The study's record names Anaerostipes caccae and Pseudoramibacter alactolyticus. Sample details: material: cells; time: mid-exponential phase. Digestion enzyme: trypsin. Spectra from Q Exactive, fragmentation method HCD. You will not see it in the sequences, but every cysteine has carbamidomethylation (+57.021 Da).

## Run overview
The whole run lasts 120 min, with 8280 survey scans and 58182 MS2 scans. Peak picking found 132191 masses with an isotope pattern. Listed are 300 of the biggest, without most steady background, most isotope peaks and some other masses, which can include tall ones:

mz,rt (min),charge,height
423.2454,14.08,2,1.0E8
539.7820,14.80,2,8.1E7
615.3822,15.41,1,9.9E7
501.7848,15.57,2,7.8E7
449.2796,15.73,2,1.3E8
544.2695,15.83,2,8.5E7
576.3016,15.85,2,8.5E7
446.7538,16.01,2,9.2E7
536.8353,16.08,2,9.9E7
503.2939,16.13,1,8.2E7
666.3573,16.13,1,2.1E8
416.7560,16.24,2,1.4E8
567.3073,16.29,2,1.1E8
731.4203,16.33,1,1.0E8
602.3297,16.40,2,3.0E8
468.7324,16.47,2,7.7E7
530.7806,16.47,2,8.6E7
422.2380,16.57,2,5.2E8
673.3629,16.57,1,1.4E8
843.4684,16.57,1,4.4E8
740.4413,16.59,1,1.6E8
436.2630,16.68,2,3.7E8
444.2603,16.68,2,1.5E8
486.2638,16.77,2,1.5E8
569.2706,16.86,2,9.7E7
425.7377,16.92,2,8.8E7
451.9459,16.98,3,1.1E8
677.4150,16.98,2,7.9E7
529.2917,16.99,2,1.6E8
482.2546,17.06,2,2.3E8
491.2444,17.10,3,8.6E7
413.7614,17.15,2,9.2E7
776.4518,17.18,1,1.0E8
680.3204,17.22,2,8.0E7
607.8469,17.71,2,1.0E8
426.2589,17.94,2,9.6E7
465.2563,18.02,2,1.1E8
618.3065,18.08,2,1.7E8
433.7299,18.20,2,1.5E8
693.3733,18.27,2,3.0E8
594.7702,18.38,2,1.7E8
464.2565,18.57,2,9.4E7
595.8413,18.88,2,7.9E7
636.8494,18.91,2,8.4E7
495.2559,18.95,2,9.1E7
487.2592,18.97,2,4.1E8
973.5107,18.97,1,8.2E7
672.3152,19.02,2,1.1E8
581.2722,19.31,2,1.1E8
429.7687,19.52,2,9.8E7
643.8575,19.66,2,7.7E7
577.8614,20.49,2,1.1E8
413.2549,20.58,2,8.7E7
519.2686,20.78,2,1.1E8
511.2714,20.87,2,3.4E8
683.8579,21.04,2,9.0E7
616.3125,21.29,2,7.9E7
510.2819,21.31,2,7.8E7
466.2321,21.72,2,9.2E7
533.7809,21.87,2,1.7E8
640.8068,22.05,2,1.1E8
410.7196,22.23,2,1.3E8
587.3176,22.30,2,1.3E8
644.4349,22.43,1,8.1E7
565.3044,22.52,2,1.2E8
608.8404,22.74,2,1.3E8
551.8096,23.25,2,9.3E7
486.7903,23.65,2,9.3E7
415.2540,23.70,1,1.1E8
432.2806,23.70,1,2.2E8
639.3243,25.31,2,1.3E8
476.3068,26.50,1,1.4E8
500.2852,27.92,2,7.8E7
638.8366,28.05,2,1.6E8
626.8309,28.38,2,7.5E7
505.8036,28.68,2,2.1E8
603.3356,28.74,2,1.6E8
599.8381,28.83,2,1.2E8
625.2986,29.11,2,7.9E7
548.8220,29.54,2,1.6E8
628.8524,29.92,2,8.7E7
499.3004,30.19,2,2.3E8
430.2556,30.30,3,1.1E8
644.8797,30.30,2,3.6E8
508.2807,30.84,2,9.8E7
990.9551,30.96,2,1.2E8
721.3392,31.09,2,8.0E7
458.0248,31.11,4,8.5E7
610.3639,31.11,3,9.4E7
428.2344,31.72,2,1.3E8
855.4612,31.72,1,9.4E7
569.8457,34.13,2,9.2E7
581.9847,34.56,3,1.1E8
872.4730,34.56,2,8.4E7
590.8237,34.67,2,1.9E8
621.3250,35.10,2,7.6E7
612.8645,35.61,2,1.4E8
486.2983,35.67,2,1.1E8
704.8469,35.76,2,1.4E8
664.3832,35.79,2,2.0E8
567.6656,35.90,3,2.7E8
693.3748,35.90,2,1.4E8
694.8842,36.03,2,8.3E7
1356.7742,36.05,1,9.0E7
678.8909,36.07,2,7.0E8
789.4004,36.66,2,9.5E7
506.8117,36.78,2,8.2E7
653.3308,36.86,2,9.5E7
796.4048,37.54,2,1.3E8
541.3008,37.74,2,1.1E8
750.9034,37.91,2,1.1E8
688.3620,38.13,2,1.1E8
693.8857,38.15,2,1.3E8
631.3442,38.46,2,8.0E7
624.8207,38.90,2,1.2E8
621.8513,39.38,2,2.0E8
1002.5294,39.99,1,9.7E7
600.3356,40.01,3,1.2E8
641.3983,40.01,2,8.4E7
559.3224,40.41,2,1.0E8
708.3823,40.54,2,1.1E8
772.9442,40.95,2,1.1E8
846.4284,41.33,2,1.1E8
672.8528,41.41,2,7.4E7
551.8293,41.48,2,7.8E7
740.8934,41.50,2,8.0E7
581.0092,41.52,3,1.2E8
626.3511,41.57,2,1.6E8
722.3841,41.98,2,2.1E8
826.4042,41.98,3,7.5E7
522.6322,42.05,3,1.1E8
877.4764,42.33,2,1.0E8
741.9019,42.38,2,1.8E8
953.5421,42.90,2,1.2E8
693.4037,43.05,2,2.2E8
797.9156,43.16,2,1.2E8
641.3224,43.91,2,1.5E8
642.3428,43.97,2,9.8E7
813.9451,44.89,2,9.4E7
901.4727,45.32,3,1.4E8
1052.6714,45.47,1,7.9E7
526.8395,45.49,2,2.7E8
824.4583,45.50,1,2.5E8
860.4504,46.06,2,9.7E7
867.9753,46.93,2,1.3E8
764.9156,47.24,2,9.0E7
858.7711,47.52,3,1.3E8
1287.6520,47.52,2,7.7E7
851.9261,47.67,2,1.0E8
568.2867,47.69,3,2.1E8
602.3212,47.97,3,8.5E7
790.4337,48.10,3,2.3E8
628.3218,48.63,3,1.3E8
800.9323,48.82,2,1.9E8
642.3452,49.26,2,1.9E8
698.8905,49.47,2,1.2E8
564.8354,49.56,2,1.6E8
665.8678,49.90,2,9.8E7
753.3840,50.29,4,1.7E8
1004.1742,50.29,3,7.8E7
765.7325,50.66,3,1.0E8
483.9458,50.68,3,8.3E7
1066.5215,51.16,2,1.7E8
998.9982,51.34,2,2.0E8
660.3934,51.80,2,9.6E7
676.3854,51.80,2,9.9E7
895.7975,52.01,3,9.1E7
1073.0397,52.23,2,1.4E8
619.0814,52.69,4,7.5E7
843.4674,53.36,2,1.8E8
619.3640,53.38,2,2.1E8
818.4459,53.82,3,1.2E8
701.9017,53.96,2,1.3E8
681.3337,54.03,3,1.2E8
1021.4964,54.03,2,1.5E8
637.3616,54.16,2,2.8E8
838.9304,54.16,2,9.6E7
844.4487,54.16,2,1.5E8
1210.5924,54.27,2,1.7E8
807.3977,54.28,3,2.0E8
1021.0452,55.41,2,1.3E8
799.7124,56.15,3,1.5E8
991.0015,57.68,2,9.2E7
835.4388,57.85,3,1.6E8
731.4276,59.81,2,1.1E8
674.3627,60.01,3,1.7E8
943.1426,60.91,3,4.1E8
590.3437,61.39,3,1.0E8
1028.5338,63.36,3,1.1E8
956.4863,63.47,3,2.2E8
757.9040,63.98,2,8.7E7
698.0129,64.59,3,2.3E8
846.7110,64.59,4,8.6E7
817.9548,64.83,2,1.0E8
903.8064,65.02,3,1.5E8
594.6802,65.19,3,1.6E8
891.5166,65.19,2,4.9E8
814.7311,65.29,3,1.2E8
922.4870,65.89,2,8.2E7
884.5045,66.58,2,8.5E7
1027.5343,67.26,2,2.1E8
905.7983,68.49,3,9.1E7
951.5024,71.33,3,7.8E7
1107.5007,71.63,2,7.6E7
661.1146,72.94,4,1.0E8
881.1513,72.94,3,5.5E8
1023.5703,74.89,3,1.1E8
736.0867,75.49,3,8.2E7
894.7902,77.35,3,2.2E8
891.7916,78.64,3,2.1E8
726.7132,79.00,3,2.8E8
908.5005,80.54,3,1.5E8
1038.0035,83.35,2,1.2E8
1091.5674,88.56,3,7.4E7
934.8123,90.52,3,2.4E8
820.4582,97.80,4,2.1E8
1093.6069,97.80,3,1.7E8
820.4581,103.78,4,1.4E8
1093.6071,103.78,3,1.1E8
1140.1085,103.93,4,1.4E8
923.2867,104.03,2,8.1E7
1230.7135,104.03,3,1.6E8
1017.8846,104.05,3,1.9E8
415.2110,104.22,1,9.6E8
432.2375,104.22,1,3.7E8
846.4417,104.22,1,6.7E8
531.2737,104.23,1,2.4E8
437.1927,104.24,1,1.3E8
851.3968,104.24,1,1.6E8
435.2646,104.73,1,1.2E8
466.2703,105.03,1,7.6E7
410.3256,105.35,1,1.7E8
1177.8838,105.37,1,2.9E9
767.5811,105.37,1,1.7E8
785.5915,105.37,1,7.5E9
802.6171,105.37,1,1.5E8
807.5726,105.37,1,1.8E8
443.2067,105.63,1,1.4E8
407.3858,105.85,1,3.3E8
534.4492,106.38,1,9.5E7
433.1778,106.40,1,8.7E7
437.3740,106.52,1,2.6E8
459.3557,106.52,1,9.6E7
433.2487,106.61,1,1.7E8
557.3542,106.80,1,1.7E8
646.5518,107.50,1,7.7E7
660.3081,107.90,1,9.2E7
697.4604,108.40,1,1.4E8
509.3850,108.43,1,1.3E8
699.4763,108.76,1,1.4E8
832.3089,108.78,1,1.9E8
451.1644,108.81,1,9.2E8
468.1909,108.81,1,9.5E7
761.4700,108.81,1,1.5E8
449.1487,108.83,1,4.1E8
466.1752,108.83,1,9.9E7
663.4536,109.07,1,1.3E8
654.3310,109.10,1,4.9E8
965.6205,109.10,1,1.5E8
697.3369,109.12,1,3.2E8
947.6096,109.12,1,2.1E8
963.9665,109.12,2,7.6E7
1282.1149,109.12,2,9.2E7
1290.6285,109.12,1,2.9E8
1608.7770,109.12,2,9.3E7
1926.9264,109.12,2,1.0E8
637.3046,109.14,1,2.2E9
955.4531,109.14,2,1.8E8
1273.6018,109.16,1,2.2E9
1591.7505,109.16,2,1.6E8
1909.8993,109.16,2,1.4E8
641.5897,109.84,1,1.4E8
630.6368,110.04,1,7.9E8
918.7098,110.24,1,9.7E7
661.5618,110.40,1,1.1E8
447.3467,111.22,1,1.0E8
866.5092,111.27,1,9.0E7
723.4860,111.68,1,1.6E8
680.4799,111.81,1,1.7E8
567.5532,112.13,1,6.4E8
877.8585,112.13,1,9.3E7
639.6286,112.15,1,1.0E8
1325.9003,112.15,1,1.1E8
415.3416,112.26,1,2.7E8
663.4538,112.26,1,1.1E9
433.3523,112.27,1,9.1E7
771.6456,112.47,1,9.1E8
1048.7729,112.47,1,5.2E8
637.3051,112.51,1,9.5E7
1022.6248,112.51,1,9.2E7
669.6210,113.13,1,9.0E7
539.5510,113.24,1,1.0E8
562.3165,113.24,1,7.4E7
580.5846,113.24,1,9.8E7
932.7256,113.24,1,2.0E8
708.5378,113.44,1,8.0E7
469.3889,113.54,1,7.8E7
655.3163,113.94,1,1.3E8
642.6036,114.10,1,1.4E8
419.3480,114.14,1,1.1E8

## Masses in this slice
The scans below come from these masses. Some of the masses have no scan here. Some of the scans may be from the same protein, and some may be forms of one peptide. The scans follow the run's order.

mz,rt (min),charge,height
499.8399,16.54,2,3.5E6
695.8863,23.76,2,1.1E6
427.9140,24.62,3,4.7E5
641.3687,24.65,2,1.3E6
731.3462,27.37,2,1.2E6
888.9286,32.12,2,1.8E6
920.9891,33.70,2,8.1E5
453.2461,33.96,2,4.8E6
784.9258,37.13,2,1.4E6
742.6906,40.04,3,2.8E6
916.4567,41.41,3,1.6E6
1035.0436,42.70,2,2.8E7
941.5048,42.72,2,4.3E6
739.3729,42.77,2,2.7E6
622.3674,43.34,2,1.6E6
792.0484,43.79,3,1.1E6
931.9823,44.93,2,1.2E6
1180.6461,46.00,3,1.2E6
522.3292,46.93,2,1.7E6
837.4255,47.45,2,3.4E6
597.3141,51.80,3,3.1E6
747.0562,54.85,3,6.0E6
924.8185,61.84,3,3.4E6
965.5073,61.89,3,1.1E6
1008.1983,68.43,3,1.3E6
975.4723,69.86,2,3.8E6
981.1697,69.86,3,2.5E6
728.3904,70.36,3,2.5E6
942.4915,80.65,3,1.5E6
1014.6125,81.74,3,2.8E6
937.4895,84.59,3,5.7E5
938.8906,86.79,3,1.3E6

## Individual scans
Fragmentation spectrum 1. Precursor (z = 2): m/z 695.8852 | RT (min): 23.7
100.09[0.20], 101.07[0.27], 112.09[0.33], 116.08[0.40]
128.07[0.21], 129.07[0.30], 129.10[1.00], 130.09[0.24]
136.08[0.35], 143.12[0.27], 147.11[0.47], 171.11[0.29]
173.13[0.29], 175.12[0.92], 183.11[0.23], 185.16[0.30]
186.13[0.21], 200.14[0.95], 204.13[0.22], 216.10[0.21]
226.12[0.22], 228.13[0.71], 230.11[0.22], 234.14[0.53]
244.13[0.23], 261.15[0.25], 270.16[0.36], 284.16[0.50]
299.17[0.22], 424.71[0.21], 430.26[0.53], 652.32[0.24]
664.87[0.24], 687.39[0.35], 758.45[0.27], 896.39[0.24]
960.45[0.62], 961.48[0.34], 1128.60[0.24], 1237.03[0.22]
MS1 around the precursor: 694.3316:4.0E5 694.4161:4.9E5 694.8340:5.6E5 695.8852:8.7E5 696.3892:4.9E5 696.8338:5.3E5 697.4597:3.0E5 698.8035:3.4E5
Ion assignments: -
Peptide call: no peptide assigned

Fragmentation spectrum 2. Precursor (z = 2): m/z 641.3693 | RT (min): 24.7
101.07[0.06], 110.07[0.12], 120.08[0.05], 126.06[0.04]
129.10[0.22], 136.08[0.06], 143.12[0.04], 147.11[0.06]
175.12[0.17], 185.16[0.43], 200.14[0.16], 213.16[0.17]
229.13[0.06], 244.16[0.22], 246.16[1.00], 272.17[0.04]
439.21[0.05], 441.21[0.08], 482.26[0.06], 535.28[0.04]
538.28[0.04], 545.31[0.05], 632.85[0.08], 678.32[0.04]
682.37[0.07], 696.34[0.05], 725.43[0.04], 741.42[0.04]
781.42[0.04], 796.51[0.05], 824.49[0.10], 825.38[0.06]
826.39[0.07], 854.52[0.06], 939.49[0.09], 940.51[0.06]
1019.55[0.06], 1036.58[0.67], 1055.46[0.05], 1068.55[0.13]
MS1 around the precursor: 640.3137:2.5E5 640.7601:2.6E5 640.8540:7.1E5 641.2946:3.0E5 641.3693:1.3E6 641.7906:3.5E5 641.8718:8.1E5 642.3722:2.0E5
Ion assignments: 175.12 y1 | 246.16 y2 | 741.42 y7 | 725.43 b7 | 824.49 b8 | 1036.58 b10 | 229.13 y2-NH3 | 441.21 y4-NH3 | 1019.55 b10-NH3 | 545.31 b11-H2O++ | 796.51 a8
Peptide call: RAAELIAVPDAR
Estimated probability: 99%

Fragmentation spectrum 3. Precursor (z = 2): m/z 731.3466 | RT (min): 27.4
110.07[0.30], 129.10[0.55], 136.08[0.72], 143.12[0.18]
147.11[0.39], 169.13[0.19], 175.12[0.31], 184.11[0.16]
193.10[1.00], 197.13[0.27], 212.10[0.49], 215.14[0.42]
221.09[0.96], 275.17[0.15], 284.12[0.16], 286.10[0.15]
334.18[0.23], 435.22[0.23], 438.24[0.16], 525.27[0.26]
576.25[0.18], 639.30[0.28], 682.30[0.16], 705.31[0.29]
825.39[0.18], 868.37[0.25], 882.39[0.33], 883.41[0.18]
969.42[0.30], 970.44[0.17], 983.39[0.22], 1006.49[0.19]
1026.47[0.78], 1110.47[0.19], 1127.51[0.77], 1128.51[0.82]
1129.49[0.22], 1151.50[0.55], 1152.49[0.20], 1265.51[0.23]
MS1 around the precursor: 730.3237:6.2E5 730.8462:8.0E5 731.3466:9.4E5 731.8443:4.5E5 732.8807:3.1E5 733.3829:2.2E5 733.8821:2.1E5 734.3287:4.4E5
Ion assignments: 147.11 y1 | 275.17 y2 | 525.27 y4 | 639.30 y5 | 825.39 y6 | 1026.47 y9 | 1127.51 y10 | 221.09 b2 | 334.18 b3 | 435.22 b4 | 129.10 y1-H2O | 193.10 a2 | 197.13 internal-IT-H2O | 215.14 internal-IT | 136.08 imm. Y | 1128.51 y10 iso1
Peptide call: GYITGSGWNSYQK selected as M+1
Estimated probability: 99%

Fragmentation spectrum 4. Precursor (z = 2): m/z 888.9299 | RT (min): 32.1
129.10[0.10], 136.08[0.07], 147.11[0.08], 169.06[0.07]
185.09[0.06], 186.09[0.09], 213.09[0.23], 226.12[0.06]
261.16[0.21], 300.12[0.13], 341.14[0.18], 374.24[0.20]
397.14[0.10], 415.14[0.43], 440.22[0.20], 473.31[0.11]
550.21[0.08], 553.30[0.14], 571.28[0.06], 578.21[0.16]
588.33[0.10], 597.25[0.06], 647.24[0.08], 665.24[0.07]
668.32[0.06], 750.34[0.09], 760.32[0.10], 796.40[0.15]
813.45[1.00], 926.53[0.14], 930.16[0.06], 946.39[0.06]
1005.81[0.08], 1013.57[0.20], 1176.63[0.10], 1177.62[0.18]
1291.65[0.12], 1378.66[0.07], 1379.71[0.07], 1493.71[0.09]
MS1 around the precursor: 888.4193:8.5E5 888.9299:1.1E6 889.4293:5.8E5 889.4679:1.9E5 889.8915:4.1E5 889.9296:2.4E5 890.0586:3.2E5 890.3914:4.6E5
Ion assignments: 147.11 y1 | 261.16 y2 | 374.24 y3 | 473.31 y4 | 588.33 y5 | 813.45 y7 | 926.53 y8 | 1013.57 y9 | 1176.63 y10 | 1291.65 y11 | 1493.71 y13 | 186.09 b2 | 129.10 y1-H2O | 169.06 b2-NH3 | 185.09 internal-PD-CO | 213.09 internal-PD | 226.12 internal-PQ | 300.12 internal-PDS | 341.14 internal-PQD | 415.14 internal-PDSD | 440.22 internal-PQDV | 553.30 internal-PQDVI | 578.21 internal-PDSDY | 136.08 imm. Y | 1177.62 y10 iso1
Peptide call: ANPDSDYSLPQDVINK selected as M+1
Estimated probability: 99%

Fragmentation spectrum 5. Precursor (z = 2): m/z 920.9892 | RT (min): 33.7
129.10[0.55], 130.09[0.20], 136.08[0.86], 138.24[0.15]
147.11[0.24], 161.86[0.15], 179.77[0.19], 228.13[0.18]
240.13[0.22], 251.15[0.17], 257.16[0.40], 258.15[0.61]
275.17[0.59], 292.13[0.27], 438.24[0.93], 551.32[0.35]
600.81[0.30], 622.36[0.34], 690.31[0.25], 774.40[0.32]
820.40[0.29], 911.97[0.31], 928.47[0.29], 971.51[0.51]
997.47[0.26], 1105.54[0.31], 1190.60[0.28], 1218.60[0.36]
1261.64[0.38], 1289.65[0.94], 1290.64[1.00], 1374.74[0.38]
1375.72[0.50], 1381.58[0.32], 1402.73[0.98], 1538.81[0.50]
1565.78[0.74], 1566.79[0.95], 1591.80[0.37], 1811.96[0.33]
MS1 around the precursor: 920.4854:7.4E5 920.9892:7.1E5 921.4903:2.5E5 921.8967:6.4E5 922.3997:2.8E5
Ion assignments: 147.11 y1 | 275.17 y2 | 438.24 y3 | 551.32 y4 | 622.36 y5 | 1105.54 b10 | 1218.60 b11 | 1289.65 b12 | 1402.73 b13 | 1565.78 b14 | 129.10 y1-H2O | 130.09 y1-NH3 | 257.16 y2-H2O | 258.15 y2-NH3 | 600.81 b11-H2O++ | 774.40 b14-H2O++ | 1374.74 a13 | 911.97 p-NH3++ | 292.13 internal-YQ | 136.08 imm. Y | 1290.64 b12 iso1 | 1566.79 b14 iso1
Peptide call: AYAEALRDNTLALYQK selected as M+1
Estimated probability: 90%

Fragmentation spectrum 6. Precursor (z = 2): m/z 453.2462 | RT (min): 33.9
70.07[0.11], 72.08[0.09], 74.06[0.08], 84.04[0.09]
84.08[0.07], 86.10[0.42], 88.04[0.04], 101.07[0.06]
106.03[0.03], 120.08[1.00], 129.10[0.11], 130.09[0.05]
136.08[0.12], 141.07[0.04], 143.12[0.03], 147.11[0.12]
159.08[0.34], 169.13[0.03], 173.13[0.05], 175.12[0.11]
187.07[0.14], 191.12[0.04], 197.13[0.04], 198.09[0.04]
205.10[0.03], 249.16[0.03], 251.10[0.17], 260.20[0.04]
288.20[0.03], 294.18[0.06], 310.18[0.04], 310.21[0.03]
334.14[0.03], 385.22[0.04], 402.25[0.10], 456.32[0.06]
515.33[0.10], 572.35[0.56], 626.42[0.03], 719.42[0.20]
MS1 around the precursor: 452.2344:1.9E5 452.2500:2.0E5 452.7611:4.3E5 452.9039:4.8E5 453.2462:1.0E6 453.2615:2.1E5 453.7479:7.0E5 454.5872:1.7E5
Ion assignments: 175.12 y1 | 288.20 y2 | 402.25 y3 | 515.33 y4 | 572.35 y5 | 719.42 y6 | 187.07 b2 | 334.14 b3 | 385.22 y3-NH3 | 88.04 a1 | 159.08 a2 | 205.10 internal-FG | 86.10 imm. L/I | 120.08 imm. F
Peptide call: DAFGINLR
Estimated probability: 99%

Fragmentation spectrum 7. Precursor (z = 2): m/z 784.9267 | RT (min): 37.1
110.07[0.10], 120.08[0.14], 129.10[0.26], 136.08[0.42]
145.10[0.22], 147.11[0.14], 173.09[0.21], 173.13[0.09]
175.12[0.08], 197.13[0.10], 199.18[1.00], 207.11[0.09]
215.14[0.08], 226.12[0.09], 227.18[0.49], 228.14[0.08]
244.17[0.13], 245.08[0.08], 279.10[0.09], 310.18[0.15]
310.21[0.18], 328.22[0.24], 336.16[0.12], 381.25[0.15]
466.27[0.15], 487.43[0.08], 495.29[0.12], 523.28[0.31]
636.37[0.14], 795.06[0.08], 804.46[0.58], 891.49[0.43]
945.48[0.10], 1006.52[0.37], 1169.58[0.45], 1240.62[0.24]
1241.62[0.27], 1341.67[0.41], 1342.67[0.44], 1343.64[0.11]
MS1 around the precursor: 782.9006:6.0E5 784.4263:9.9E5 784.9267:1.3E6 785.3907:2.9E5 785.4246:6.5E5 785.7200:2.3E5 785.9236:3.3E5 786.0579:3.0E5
Ion assignments: 147.11 y1 | 310.18 y2 | 466.27 y4 | 523.28 y5 | 636.37 y6 | 804.46 y8 | 891.49 y9 | 1006.52 y10 | 1169.58 y11 | 1240.62 y12 | 1341.67 y13 | 227.18 b2 | 328.22 b3 | 129.10 y1-H2O | 310.21 b3-H2O | 381.25 b4-H2O | 199.18 a2 | 145.10 internal-TA-CO | 173.09 internal-TA | 197.13 internal-IT-H2O | 215.14 internal-IT | 228.14 internal-LGG | 279.10 internal-YD | 336.16 internal-TAY | 136.08 imm. Y | 1241.62 y12 iso1 | 1342.67 y13 iso1
Peptide call: LITAYDSPALGGVYK selected as M+1
Estimated probability: 99%

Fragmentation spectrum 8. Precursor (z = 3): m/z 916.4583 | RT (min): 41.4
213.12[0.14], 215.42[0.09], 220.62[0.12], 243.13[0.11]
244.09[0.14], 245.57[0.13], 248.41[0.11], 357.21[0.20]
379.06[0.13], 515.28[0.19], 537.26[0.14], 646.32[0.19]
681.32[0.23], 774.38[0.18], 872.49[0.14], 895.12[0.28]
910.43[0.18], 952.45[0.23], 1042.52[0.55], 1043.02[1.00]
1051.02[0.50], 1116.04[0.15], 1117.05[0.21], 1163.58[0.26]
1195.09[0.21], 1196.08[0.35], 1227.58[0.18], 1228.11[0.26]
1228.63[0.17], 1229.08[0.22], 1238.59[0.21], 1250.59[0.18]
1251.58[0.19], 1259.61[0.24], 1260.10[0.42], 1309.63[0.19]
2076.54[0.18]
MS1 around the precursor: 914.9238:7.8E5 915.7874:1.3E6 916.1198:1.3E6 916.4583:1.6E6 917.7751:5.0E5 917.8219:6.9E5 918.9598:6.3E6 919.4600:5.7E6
Ion assignments: -
Peptide call: unknown

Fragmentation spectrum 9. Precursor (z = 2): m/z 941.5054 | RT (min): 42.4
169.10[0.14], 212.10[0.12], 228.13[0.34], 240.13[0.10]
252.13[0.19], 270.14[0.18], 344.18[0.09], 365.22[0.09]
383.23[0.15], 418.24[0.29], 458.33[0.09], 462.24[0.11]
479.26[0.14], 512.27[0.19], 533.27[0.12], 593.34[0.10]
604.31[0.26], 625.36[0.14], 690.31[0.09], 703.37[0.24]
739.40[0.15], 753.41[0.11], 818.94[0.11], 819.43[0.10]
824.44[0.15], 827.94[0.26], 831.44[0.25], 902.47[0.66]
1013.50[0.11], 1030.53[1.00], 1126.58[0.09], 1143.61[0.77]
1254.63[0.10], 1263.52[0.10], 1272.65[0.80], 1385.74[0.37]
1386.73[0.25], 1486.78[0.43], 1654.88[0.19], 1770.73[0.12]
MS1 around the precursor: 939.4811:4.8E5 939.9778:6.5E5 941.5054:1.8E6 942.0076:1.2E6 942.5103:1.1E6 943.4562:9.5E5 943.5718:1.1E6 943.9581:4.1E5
Ion assignments: 418.24 y4 | 533.27 y5 | 604.31 y6 | 703.37 y7 | 831.44 y8 | 902.47 y9 | 1030.53 y10 | 1143.61 y11 | 1272.65 y12 | 1385.74 y13 | 1486.78 y14 | 1654.88 y16 | 827.94 y16++ | 228.13 b2 | 739.40 b7 | 1013.50 y10-NH3 | 1126.58 y11-NH3 | 818.94 y16-H2O++ | 819.43 y16-NH3++ | 479.26 b5-H2O | 169.10 internal-PA | 212.10 internal-NP | 252.13 internal-PAT-H2O | 270.14 internal-PAT | 344.18 internal-TLE | 383.23 internal-PATL | 512.27 internal-PATLE | 625.36 internal-PATLEL
Peptide call: INPATLELQAQVADSVGR
Estimated probability: 99%

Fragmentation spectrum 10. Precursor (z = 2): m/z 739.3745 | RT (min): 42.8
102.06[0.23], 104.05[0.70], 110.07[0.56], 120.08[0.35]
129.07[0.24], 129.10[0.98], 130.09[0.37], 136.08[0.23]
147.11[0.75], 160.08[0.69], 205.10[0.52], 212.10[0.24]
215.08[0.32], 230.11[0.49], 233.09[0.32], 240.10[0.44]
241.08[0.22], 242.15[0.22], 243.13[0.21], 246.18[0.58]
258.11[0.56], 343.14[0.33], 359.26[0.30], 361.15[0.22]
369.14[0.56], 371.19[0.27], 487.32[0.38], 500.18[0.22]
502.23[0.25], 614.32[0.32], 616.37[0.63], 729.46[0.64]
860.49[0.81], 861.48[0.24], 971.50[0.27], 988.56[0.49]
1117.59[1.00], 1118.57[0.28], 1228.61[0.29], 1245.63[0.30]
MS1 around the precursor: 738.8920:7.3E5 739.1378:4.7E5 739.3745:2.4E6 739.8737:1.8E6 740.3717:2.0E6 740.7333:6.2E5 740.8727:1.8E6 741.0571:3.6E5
Ion assignments: 147.11 y1 | 246.18 y2 | 359.26 y3 | 487.32 y4 | 616.37 y5 | 729.46 y6 | 860.49 y7 | 988.56 y8 | 1117.59 y9 | 233.09 b2 | 361.15 b3 | 129.10 y1-H2O | 130.09 y1-NH3 | 614.32 y10-H2O++ | 215.08 b2-H2O | 343.14 b3-H2O | 205.10 a2 | 212.10 internal-TQ-H2O | 230.11 internal-TQ | 240.10 internal-QE-H2O | 242.15 internal-QI | 243.13 internal-LE | 258.11 internal-QE | 371.19 internal-LEQ | 502.23 internal-EQML | 102.06 imm. E | 104.05 imm. M
Peptide call: MTQEQMLEQIVK
Estimated probability: 99%

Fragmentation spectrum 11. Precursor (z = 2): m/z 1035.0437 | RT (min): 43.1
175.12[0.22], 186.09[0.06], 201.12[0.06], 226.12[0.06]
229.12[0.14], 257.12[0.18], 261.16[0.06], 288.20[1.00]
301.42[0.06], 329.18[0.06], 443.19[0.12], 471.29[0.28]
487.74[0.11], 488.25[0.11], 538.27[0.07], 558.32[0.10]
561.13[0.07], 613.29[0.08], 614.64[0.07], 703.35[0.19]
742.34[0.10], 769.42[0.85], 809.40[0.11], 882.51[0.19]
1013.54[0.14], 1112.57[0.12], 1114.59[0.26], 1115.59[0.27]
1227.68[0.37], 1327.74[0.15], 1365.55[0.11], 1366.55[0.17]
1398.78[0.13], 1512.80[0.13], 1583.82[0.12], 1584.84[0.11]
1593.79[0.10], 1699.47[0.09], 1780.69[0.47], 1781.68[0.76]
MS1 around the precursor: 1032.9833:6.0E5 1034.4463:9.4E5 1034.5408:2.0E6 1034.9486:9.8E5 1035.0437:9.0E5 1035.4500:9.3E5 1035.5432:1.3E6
Ion assignments: -
Peptide call: no confident match

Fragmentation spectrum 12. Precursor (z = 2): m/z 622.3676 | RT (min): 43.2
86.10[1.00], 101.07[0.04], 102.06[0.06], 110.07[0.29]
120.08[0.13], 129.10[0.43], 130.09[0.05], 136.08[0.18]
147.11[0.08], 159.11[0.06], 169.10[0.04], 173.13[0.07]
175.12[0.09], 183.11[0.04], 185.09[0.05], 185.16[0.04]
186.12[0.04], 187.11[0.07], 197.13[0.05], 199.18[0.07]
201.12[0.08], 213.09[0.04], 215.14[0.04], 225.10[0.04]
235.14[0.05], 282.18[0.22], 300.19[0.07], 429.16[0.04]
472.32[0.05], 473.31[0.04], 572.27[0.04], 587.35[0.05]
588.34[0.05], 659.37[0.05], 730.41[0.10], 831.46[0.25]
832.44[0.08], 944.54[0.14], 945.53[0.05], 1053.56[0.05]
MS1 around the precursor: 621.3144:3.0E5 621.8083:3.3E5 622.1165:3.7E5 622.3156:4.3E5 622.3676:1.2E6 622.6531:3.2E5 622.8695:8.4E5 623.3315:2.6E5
Ion assignments: 147.11 y1 | 473.31 y4 | 588.34 y5 | 659.37 y6 | 730.41 y7 | 831.46 y8 | 944.54 y9 | 187.11 b2 | 300.19 b3 | 129.10 y1-H2O | 130.09 y1-NH3 | 169.10 b2-H2O | 282.18 b3-H2O | 159.11 a2 | 173.13 internal-SI-CO | 183.11 internal-SI-H2O | 197.13 internal-IT-H2O | 201.12 internal-SI | 215.14 internal-IT | 86.10 imm. L/I
Peptide call: VSIITAADNVLK
Estimated probability: 99%

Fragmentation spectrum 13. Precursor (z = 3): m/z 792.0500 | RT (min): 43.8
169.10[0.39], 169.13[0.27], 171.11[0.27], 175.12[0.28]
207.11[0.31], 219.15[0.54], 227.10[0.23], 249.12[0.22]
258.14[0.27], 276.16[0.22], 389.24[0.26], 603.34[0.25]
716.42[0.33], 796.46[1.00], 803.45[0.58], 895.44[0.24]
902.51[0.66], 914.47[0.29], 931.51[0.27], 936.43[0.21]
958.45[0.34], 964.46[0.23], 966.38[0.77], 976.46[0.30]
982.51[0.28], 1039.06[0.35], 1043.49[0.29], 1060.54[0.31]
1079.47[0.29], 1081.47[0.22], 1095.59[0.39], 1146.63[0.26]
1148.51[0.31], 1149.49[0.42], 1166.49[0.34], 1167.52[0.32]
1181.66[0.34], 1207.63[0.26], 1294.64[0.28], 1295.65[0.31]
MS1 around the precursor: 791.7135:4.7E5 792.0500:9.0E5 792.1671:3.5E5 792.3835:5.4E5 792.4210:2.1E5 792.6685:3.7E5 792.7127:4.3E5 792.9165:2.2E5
Ion assignments: 276.16 y2 | 389.24 y3 | 603.34 y5 | 716.42 y6 | 803.45 y7 | 931.51 y8 | 1060.54 y9 | 1207.63 y10 | 1294.64 y11 | 966.38 b9 | 1079.47 b10 | 1166.49 b11 | 258.14 y2-H2O | 914.47 y8-NH3 | 1148.51 b11-H2O | 1149.49 b11-NH3 | 1295.65 y11 iso1
Peptide call: ADLGNHDENISFEQSIDVLEK selected as M+1
Estimated probability: 99%

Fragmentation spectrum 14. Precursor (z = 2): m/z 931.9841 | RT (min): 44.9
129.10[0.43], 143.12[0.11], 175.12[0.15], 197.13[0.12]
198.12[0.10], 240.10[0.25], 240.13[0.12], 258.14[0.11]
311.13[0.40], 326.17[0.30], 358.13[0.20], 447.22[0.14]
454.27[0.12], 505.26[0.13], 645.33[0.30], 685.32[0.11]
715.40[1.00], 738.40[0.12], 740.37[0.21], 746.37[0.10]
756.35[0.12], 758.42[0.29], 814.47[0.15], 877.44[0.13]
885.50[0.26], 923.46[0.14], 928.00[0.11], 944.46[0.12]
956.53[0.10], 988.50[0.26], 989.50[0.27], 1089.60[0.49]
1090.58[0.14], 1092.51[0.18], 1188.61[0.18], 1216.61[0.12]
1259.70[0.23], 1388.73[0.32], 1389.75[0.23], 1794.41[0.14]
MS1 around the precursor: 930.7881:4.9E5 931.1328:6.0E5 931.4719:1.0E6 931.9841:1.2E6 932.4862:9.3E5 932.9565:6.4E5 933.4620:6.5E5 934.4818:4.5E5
Ion assignments: 505.26 y5 | 715.40 y7 | 814.47 y8 | 885.50 y9 | 1089.60 y11 | 1259.70 y13 | 1388.73 y14 | 129.10 y1-H2O | 358.13 b5-H2O | 756.35 b9-H2O | 923.46 p-NH3++ | 326.17 internal-PID
Peptide call: SSGSGVEGLGFAVPIDTAAK
Estimated probability: 90%

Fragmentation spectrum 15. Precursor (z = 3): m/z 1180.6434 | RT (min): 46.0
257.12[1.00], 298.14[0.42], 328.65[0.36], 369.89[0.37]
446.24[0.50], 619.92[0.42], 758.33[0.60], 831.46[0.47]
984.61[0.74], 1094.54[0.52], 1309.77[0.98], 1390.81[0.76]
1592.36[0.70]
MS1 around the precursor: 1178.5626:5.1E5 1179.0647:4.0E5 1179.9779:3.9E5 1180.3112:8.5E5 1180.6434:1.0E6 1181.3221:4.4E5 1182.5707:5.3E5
Ion assignments: 984.61 y9 | 1390.81 y26++ | 257.12 b3 | 758.33 b8
Peptide call: GAQVTDADYPLGDKRPELIVSATGVPLKDVTLAK selected as M+2
Estimated probability: 60%
Close rivals: other 40%

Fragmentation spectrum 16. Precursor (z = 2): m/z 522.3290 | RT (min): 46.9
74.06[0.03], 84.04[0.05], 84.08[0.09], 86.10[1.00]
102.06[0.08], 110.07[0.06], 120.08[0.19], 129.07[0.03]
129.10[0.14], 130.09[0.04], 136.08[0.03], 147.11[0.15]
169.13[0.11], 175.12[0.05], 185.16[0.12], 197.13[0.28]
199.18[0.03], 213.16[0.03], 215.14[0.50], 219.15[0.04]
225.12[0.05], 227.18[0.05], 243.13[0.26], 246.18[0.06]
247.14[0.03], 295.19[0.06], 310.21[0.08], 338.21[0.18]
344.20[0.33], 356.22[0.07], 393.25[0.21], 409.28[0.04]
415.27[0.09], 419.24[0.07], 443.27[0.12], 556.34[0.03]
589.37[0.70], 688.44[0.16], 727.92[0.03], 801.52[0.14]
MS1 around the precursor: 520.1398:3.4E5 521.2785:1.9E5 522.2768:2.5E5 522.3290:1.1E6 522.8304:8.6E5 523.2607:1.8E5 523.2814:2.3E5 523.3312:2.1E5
Ion assignments: 147.11 y1 | 246.18 y2 | 393.25 y3 | 589.37 y5 | 295.19 y5++ | 688.44 y6 | 801.52 y7 | 243.13 b2 | 356.22 b3 | 129.10 y1-H2O | 130.09 y1-NH3 | 225.12 b2-H2O | 338.21 b3-H2O | 102.06 a1 | 215.14 a2 | 169.13 internal-VP-CO | 185.16 internal-LV-CO | 197.13 internal-VP | 199.18 internal-LL-CO | 213.16 internal-LV | 219.15 internal-VF-CO | 227.18 internal-LL | 247.14 internal-VF | 310.21 internal-LVP | 344.20 internal-PVF | 409.28 internal-LVPV | 443.27 internal-VPVF | 84.04 imm. E-H2O | 84.08 imm. K-NH3 | 86.10 imm. L/I | 120.08 imm. F
Peptide call: ELLVPVFVK
Estimated probability: 99%

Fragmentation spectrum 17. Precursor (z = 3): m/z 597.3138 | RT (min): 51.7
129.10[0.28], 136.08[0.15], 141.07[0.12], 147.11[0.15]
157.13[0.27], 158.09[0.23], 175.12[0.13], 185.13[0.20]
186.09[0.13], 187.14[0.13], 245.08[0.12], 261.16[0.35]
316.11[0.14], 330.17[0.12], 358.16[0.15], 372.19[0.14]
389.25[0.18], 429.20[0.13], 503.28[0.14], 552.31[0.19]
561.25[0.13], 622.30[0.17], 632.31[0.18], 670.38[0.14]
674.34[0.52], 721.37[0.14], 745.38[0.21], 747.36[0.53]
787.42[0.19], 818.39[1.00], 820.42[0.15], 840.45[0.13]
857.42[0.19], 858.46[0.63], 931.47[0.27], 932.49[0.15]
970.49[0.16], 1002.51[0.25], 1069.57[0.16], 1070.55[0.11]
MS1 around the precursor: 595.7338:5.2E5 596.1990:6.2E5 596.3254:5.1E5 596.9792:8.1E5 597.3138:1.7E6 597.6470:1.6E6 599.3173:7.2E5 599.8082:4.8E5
Ion assignments: 147.11 y1 | 261.16 y2 | 503.28 y4 | 747.36 y6 | 818.39 y7 | 931.47 y8 | 1002.51 y9 | 561.25 b5 | 674.34 b6 | 787.42 b7 | 858.46 b8 | 129.10 y1-H2O | 372.19 y3-H2O | 840.45 b8-H2O | 157.13 internal-LA-CO | 185.13 internal-LA | 245.08 internal-DE | 316.11 internal-ADE | 358.16 internal-DEL | 429.20 internal-IADE
Peptide call: STKDELLAIADELENK selected as M+1
Estimated probability: 99%

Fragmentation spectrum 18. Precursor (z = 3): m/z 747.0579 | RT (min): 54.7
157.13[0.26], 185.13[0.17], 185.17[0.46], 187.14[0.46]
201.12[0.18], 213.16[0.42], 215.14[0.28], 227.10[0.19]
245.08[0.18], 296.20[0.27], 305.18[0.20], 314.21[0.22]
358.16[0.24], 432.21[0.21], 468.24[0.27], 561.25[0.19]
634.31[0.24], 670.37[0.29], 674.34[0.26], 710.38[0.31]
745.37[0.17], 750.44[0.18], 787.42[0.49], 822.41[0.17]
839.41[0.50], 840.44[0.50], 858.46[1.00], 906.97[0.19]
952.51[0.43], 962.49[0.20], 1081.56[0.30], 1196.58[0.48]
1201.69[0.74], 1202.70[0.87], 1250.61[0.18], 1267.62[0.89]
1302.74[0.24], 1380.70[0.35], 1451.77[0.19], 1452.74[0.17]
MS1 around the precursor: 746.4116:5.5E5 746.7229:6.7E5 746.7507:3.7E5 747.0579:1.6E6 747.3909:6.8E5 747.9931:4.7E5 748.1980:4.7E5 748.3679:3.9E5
Ion assignments: 305.18 y3 | 468.24 y4 | 710.38 y6 | 952.51 y8 | 1081.56 y9 | 1196.58 y10 | 1267.62 y11 | 634.31 y11++ | 1380.70 y12 | 432.21 b4 | 561.25 b5 | 674.34 b6 | 787.42 b7 | 858.46 b8 | 201.12 y2-NH3 | 157.13 internal-LA-CO | 185.13 internal-LA | 245.08 internal-DE | 358.16 internal-DEL
Peptide call: STKDELLAIADELENKYSAK selected as M+1
Estimated probability: 99%

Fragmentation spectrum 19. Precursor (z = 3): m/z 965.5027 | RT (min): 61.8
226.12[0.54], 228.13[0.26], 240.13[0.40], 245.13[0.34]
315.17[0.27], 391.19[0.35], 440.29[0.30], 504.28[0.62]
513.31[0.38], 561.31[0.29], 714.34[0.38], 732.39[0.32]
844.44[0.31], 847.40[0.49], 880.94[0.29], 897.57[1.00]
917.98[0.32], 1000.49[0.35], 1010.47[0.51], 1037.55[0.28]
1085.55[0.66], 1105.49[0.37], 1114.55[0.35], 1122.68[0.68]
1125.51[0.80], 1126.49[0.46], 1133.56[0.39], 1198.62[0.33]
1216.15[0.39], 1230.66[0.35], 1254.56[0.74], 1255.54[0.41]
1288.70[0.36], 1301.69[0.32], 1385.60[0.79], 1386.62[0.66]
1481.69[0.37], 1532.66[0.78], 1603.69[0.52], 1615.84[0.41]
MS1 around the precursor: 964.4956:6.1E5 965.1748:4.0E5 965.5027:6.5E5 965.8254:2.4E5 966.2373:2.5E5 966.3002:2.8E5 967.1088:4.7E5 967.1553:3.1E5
Ion assignments: 391.19 y3 | 504.28 y4 | 732.39 y6 | 847.40 y7 | 1010.47 y8 | 1125.51 y9 | 1254.56 y10 | 1385.60 y11 | 1532.66 y12 | 1603.69 y13 | 897.57 b9 | 1122.68 b11 | 440.29 b9-H2O++ | 226.12 internal-PQ | 240.13 internal-PAA
Peptide call: KLIVATGTLPQPAAFMEDYDEVITDR selected as M+1
Estimated probability: 90%

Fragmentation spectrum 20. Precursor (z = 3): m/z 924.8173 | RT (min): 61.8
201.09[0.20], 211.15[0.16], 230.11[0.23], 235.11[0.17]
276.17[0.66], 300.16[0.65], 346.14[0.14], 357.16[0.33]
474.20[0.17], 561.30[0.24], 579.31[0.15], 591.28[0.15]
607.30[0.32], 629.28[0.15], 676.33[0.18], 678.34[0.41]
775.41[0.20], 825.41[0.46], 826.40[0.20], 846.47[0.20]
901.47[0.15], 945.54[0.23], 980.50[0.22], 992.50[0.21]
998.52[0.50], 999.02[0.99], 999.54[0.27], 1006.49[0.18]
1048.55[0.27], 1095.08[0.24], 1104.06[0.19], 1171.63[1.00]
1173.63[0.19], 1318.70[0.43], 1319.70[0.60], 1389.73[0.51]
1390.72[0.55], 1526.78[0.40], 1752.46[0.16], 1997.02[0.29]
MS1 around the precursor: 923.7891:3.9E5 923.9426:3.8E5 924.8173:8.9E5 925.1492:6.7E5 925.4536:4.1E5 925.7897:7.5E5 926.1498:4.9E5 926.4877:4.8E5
Ion assignments: 276.17 y2 | 561.30 y5 | 846.47 y8 | 945.54 y9 | 1171.63 y11 | 1318.70 y12 | 1389.73 y13 | 1526.78 y14 | 300.16 b3 | 676.33 b6 | 775.41 b7 | 998.52 b18++ | 230.11 internal-TQ | 357.16 internal-PVC | 607.30 internal-PVCIH | 678.34 internal-PVCIHA | 999.02 b18++ iso1 | 1319.70 y12 iso1
Peptide call: AIDFTQVPVCIHAFPEVATIGLDTR selected as M+2
Estimated probability: 99%

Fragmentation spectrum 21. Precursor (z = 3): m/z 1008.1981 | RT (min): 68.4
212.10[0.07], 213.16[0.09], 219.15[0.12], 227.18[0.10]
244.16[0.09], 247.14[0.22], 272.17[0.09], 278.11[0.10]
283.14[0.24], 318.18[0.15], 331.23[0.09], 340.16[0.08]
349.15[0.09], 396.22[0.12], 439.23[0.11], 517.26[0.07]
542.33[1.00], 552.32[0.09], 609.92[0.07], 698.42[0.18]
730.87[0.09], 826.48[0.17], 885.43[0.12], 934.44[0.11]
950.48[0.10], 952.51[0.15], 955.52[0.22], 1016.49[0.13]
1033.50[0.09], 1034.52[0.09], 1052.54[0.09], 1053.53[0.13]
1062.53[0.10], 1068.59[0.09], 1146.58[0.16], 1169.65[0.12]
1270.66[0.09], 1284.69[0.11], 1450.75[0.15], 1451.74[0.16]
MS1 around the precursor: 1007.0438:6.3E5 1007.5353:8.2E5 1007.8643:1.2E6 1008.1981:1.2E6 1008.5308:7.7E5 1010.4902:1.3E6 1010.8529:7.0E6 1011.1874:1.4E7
Ion assignments: 331.23 y3 | 542.33 y5 | 698.42 y7 | 826.48 y8 | 955.52 y9 | 1068.59 y10 | 1169.65 y11 | 1270.66 y24++ | 247.14 b2 | 318.18 b3 | 934.44 b9 | 1033.50 b10 | 1146.58 b11 | 1016.49 b10-NH3 | 219.15 a2 | 212.10 internal-NP | 213.16 internal-VL | 227.18 internal-LL | 278.11 internal-YN | 283.14 internal-PNA | 340.16 internal-PGNA | 349.15 internal-AYN | 396.22 internal-PNAI | 439.23 internal-PGNAV | 552.32 internal-PGNAVL
Peptide call: FVAYNPGNAVLLVDTYNTLEQGVPNAIK selected as M+2
Estimated probability: 80%
Close rivals: FVAYNPGNAVLLVDTYN[Deamidated]TLEQGVPNAIK selected as M+1 10%
Either deamidation, or the instrument picked a heavier isotope.

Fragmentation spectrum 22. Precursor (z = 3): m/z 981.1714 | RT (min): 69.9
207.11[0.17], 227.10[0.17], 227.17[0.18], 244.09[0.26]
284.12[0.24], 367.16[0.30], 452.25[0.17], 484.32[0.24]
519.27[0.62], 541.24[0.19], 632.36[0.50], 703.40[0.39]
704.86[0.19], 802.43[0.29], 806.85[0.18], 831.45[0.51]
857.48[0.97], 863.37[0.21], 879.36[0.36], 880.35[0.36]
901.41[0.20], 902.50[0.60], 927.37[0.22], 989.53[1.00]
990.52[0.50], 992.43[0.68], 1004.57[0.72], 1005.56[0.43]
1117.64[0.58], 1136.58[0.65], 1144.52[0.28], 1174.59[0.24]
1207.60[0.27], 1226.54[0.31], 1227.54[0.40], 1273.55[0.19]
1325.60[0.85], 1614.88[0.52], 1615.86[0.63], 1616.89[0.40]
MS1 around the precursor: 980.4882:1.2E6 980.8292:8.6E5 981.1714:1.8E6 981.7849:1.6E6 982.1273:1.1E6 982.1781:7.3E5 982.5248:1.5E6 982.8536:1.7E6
Ion assignments: 484.32 y4 | 857.48 y7 | 1004.57 y8 | 1117.64 y9 | 1614.88 y14 | 879.36 b7 | 992.43 b8 | 1226.54 b10 | 1325.60 b11 | 284.12 internal-PEG | 1227.54 b10 iso1
Peptide call: HFCFTGEIYAVPEGTIIFPFEPIVR selected as M+2
Estimated probability: 90%

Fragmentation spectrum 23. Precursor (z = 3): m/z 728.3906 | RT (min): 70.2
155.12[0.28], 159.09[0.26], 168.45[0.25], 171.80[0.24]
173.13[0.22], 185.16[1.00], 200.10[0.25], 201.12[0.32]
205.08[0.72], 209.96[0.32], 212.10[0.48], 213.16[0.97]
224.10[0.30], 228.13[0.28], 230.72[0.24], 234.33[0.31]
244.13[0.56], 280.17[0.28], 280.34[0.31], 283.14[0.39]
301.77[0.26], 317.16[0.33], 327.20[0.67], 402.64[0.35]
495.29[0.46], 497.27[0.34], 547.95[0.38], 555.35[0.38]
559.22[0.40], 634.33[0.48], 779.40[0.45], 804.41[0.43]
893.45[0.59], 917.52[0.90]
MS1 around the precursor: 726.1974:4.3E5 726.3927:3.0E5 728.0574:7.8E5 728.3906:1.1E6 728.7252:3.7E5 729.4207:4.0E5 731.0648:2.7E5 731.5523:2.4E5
Ion assignments: 205.08 y2 | 779.40 y7 | 893.45 y8 | 213.16 b2 | 327.20 b3 | 495.29 b5 | 185.16 a2 | 283.14 internal-NPA | 497.27 internal-PSLAQ
Peptide call: IVNPAPSLAQAVQNAFDKIDA selected as M+1
Estimated probability: 90%

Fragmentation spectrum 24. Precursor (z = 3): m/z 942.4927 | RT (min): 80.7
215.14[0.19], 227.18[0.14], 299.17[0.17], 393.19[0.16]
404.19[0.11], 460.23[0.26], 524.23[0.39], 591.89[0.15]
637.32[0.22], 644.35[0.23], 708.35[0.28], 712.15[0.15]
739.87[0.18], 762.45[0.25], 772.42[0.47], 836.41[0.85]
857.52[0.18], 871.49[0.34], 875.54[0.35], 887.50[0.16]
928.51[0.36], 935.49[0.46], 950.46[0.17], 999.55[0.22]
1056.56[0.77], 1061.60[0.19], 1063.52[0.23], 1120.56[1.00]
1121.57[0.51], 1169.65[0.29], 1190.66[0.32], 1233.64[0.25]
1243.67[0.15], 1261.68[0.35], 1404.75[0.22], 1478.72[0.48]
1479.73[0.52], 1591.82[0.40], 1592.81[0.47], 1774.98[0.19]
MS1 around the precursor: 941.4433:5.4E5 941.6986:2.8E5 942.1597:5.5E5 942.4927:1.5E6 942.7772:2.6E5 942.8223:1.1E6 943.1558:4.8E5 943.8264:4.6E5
Ion assignments: 393.19 y3 | 524.23 y4 | 637.32 y5 | 708.35 y6 | 836.41 y7 | 935.49 y8 | 1063.52 y9 | 1120.56 y10 | 1233.64 y11 | 762.45 b7 | 875.54 b8 | 1061.60 b10 | 1190.66 b11 | 1261.68 b12 | 1478.72 b14 | 739.87 b14++ | 1591.82 b15 | 460.23 y4-CH4SO | 644.35 y6-CH4SO | 772.42 y7-CH4SO | 1056.56 y10-CH4SO | 1169.65 y11-CH4SO | 857.52 b8-H2O | 1243.67 b12-H2O | 215.14 a2 | 227.18 internal-IL | 299.17 internal-LGQ | 1479.73 b14 iso1 | 1592.81 b15 iso1
Peptide call: EILGVHIIGEEACGLLGQVQALMAM[Oxidation]R selected as M+1
Estimated probability: 95%

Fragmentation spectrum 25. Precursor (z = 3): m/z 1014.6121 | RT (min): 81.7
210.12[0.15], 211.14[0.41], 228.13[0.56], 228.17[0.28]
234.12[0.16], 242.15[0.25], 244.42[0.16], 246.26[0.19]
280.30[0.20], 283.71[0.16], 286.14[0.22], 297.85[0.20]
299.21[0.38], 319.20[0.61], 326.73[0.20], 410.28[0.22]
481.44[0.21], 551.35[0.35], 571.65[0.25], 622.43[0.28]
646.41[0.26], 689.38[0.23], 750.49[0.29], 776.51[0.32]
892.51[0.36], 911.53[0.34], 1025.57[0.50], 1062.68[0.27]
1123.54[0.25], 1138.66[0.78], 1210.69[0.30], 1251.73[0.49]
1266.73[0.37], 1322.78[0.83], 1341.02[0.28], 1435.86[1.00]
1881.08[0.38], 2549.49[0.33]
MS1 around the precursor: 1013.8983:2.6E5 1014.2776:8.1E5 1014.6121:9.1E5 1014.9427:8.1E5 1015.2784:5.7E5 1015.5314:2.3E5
Ion assignments: 319.20 y3 | 646.41 y6 | 911.53 y8 | 1025.57 y9 | 1138.66 y10 | 1251.73 y11 | 1322.78 y12 | 1435.86 y13 | 1266.73 y23++ | 228.17 b2 | 299.21 b3 | 622.43 b6 | 750.49 b7 | 1062.68 b10 | 211.14 b2-NH3 | 228.13 internal-IN | 242.15 internal-IQ | 410.28 internal-KAPL
Peptide call: VKAPLIQAQLVETTILAIINHQTLIATK selected as M+1
Estimated probability: 99%

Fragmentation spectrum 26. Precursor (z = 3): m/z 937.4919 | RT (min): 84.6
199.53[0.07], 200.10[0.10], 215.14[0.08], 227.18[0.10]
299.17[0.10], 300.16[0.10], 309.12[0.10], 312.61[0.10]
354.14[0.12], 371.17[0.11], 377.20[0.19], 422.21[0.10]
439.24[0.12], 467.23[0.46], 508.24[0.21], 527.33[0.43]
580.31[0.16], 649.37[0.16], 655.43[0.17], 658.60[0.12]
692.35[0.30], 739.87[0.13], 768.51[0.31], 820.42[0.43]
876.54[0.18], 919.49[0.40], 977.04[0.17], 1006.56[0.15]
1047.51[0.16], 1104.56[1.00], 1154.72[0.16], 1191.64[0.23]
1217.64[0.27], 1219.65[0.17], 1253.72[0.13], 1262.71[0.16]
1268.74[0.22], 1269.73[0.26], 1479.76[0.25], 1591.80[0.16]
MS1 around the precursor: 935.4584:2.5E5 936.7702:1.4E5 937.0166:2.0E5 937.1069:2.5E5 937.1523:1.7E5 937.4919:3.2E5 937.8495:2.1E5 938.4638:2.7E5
Ion assignments: 377.20 y3 | 508.24 y4 | 692.35 y6 | 820.42 y7 | 919.49 y8 | 1104.56 y10 | 1217.64 y11 | 649.37 b6 | 739.87 b14++ | 1591.80 b15 | 215.14 a2 | 200.10 internal-QA | 227.18 internal-IL | 299.17 internal-LGQ | 300.16 internal-IGE
Peptide call: EILGVHIIGEEACGLLGQVQALMAMR selected as M+2
Estimated probability: 90%

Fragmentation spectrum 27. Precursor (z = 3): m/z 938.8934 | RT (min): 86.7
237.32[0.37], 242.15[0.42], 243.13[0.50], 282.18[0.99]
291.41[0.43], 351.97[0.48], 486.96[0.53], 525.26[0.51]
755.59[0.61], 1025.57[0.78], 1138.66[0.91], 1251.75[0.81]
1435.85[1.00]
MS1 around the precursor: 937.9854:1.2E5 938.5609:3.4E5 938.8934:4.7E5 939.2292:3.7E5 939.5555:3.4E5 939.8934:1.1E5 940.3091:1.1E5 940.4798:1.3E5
Ion assignments: 1025.57 y9 | 1138.66 y10 | 1251.75 y11 | 1435.85 y13 | 282.18 b3 | 242.15 internal-IQ
Peptide call: APLIQAQLVETTILAIINHQTLIATK selected as M+1
Estimated probability: 60%
Close rivals: other 40%

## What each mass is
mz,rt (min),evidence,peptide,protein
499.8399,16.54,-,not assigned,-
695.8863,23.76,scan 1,not assigned,-
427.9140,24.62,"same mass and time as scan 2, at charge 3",RAAELIAVPDAR,Dehydratase small subunit (E6MIY0)
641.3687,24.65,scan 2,RAAELIAVPDAR,Dehydratase small subunit (E6MIY0)
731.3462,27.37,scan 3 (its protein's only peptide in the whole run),GYITGSGWNSYQK selected as M+1,purC (rests on one peptide)
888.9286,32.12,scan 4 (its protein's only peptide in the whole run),ANPDSDYSLPQDVINK selected as M+1,purC (rests on one peptide)
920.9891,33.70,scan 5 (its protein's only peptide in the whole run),AYAEALRDNTLALYQK selected as M+1,purC (rests on one peptide)
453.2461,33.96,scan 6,DAFGINLR,Dehydratase small subunit (E6MIY0)
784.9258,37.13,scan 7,LITAYDSPALGGVYK selected as M+1,pncB
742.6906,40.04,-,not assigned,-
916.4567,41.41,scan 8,not assigned,-
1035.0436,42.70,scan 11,not assigned,-
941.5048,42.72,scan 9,INPATLELQAQVADSVGR,Dehydratase small subunit (E6MIY0)
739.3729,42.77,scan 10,MTQEQMLEQIVK,Dehydratase small subunit (E6MIY0)
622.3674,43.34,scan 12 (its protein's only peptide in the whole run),VSIITAADNVLK,Pyridine nucleotide-disulfide oxidoreductase (E6MDI0) (rests on one peptide)
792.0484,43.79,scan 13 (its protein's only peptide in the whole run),ADLGNHDENISFEQSIDVLEK selected as M+1,purC (rests on one peptide)
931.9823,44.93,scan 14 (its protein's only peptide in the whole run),SSGSGVEGLGFAVPIDTAAK,PDZ/DHR/GLGF domain protein (E6MEZ4) (rests on one peptide)
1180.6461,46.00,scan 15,GAQVTDADYPLGDKRPELIVSATGVPLKDVTLAK selected as M+2 (uncertain),"Dehydratase small subunit (E6MIY0), if the peptide is right"
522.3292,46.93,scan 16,ELLVPVFVK,pncB
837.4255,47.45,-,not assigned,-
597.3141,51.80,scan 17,STKDELLAIADELENK selected as M+1,Dehydratase small subunit (E6MIY0)
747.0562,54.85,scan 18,STKDELLAIADELENKYSAK selected as M+1,Dehydratase small subunit (E6MIY0)
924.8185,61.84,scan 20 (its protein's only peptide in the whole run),AIDFTQVPVCIHAFPEVATIGLDTR selected as M+2,Pyridine nucleotide-disulfide oxidoreductase (E6MDI0) (rests on one peptide)
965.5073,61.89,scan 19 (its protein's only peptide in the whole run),KLIVATGTLPQPAAFMEDYDEVITDR selected as M+1,Pyridine nucleotide-disulfide oxidoreductase (E6MDI0) (rests on one peptide)
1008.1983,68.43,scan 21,FVAYNPGNAVLLVDTYNTLEQGVPNAIK selected as M+2 (uncertain),pncB
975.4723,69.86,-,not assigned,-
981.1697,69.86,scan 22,HFCFTGEIYAVPEGTIIFPFEPIVR selected as M+2,pncB
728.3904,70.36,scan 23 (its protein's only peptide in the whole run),IVNPAPSLAQAVQNAFDKIDA selected as M+1,Pyridine nucleotide-disulfide oxidoreductase (E6MDI0) (rests on one peptide)
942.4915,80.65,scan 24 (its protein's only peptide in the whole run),EILGVHIIGEEACGLLGQVQALMAM[Oxidation]R selected as M+1,Pyridine nucleotide-disulfide oxidoreductase (E6MDI0) (rests on one peptide)
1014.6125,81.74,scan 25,VKAPLIQAQLVETTILAIINHQTLIATK selected as M+1,pncB
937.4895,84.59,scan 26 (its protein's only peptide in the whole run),EILGVHIIGEEACGLLGQVQALMAMR selected as M+2,Pyridine nucleotide-disulfide oxidoreductase (E6MDI0) (rests on one peptide)
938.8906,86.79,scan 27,APLIQAQLVETTILAIINHQTLIATK selected as M+1 (uncertain),"pncB, if the peptide is right"

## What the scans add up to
- Scans 2, 6, 9, 10, 17 and 18: 6 peptides of Dehydratase small subunit (HMP0721_1965, E6MIY0). These scans cover residues 2-13, 78-115 and 128-147 of its 170 residues. Scan 15 may belong here too.
- Scans 3, 4, 5 and 13: 4 peptides of Phosphoribosylaminoimidazole-succinocarboxamide synthase (purC, E6MEE7). These scans cover residues 115-127, 157-177, 185-200 and 267-282 of its 300 residues.
- Scans 7, 16, 21, 22 and 25: 5 peptides of Nicotinate phosphoribosyltransferase (pncB, E6MHQ2). These scans cover residues 90-142, 219-246, 321-335 and 412-420 of its 483 residues. Scan 27 may belong here too.
- Scans 12, 19, 20, 23, 24 and 26: 5 peptides of Pyridine nucleotide-disulfide oxidoreductase (HMP0721_0062, E6MDI0). These scans cover residues 406-431, 466-477, 619-643, 685-710 and 719-739 of its 739 residues.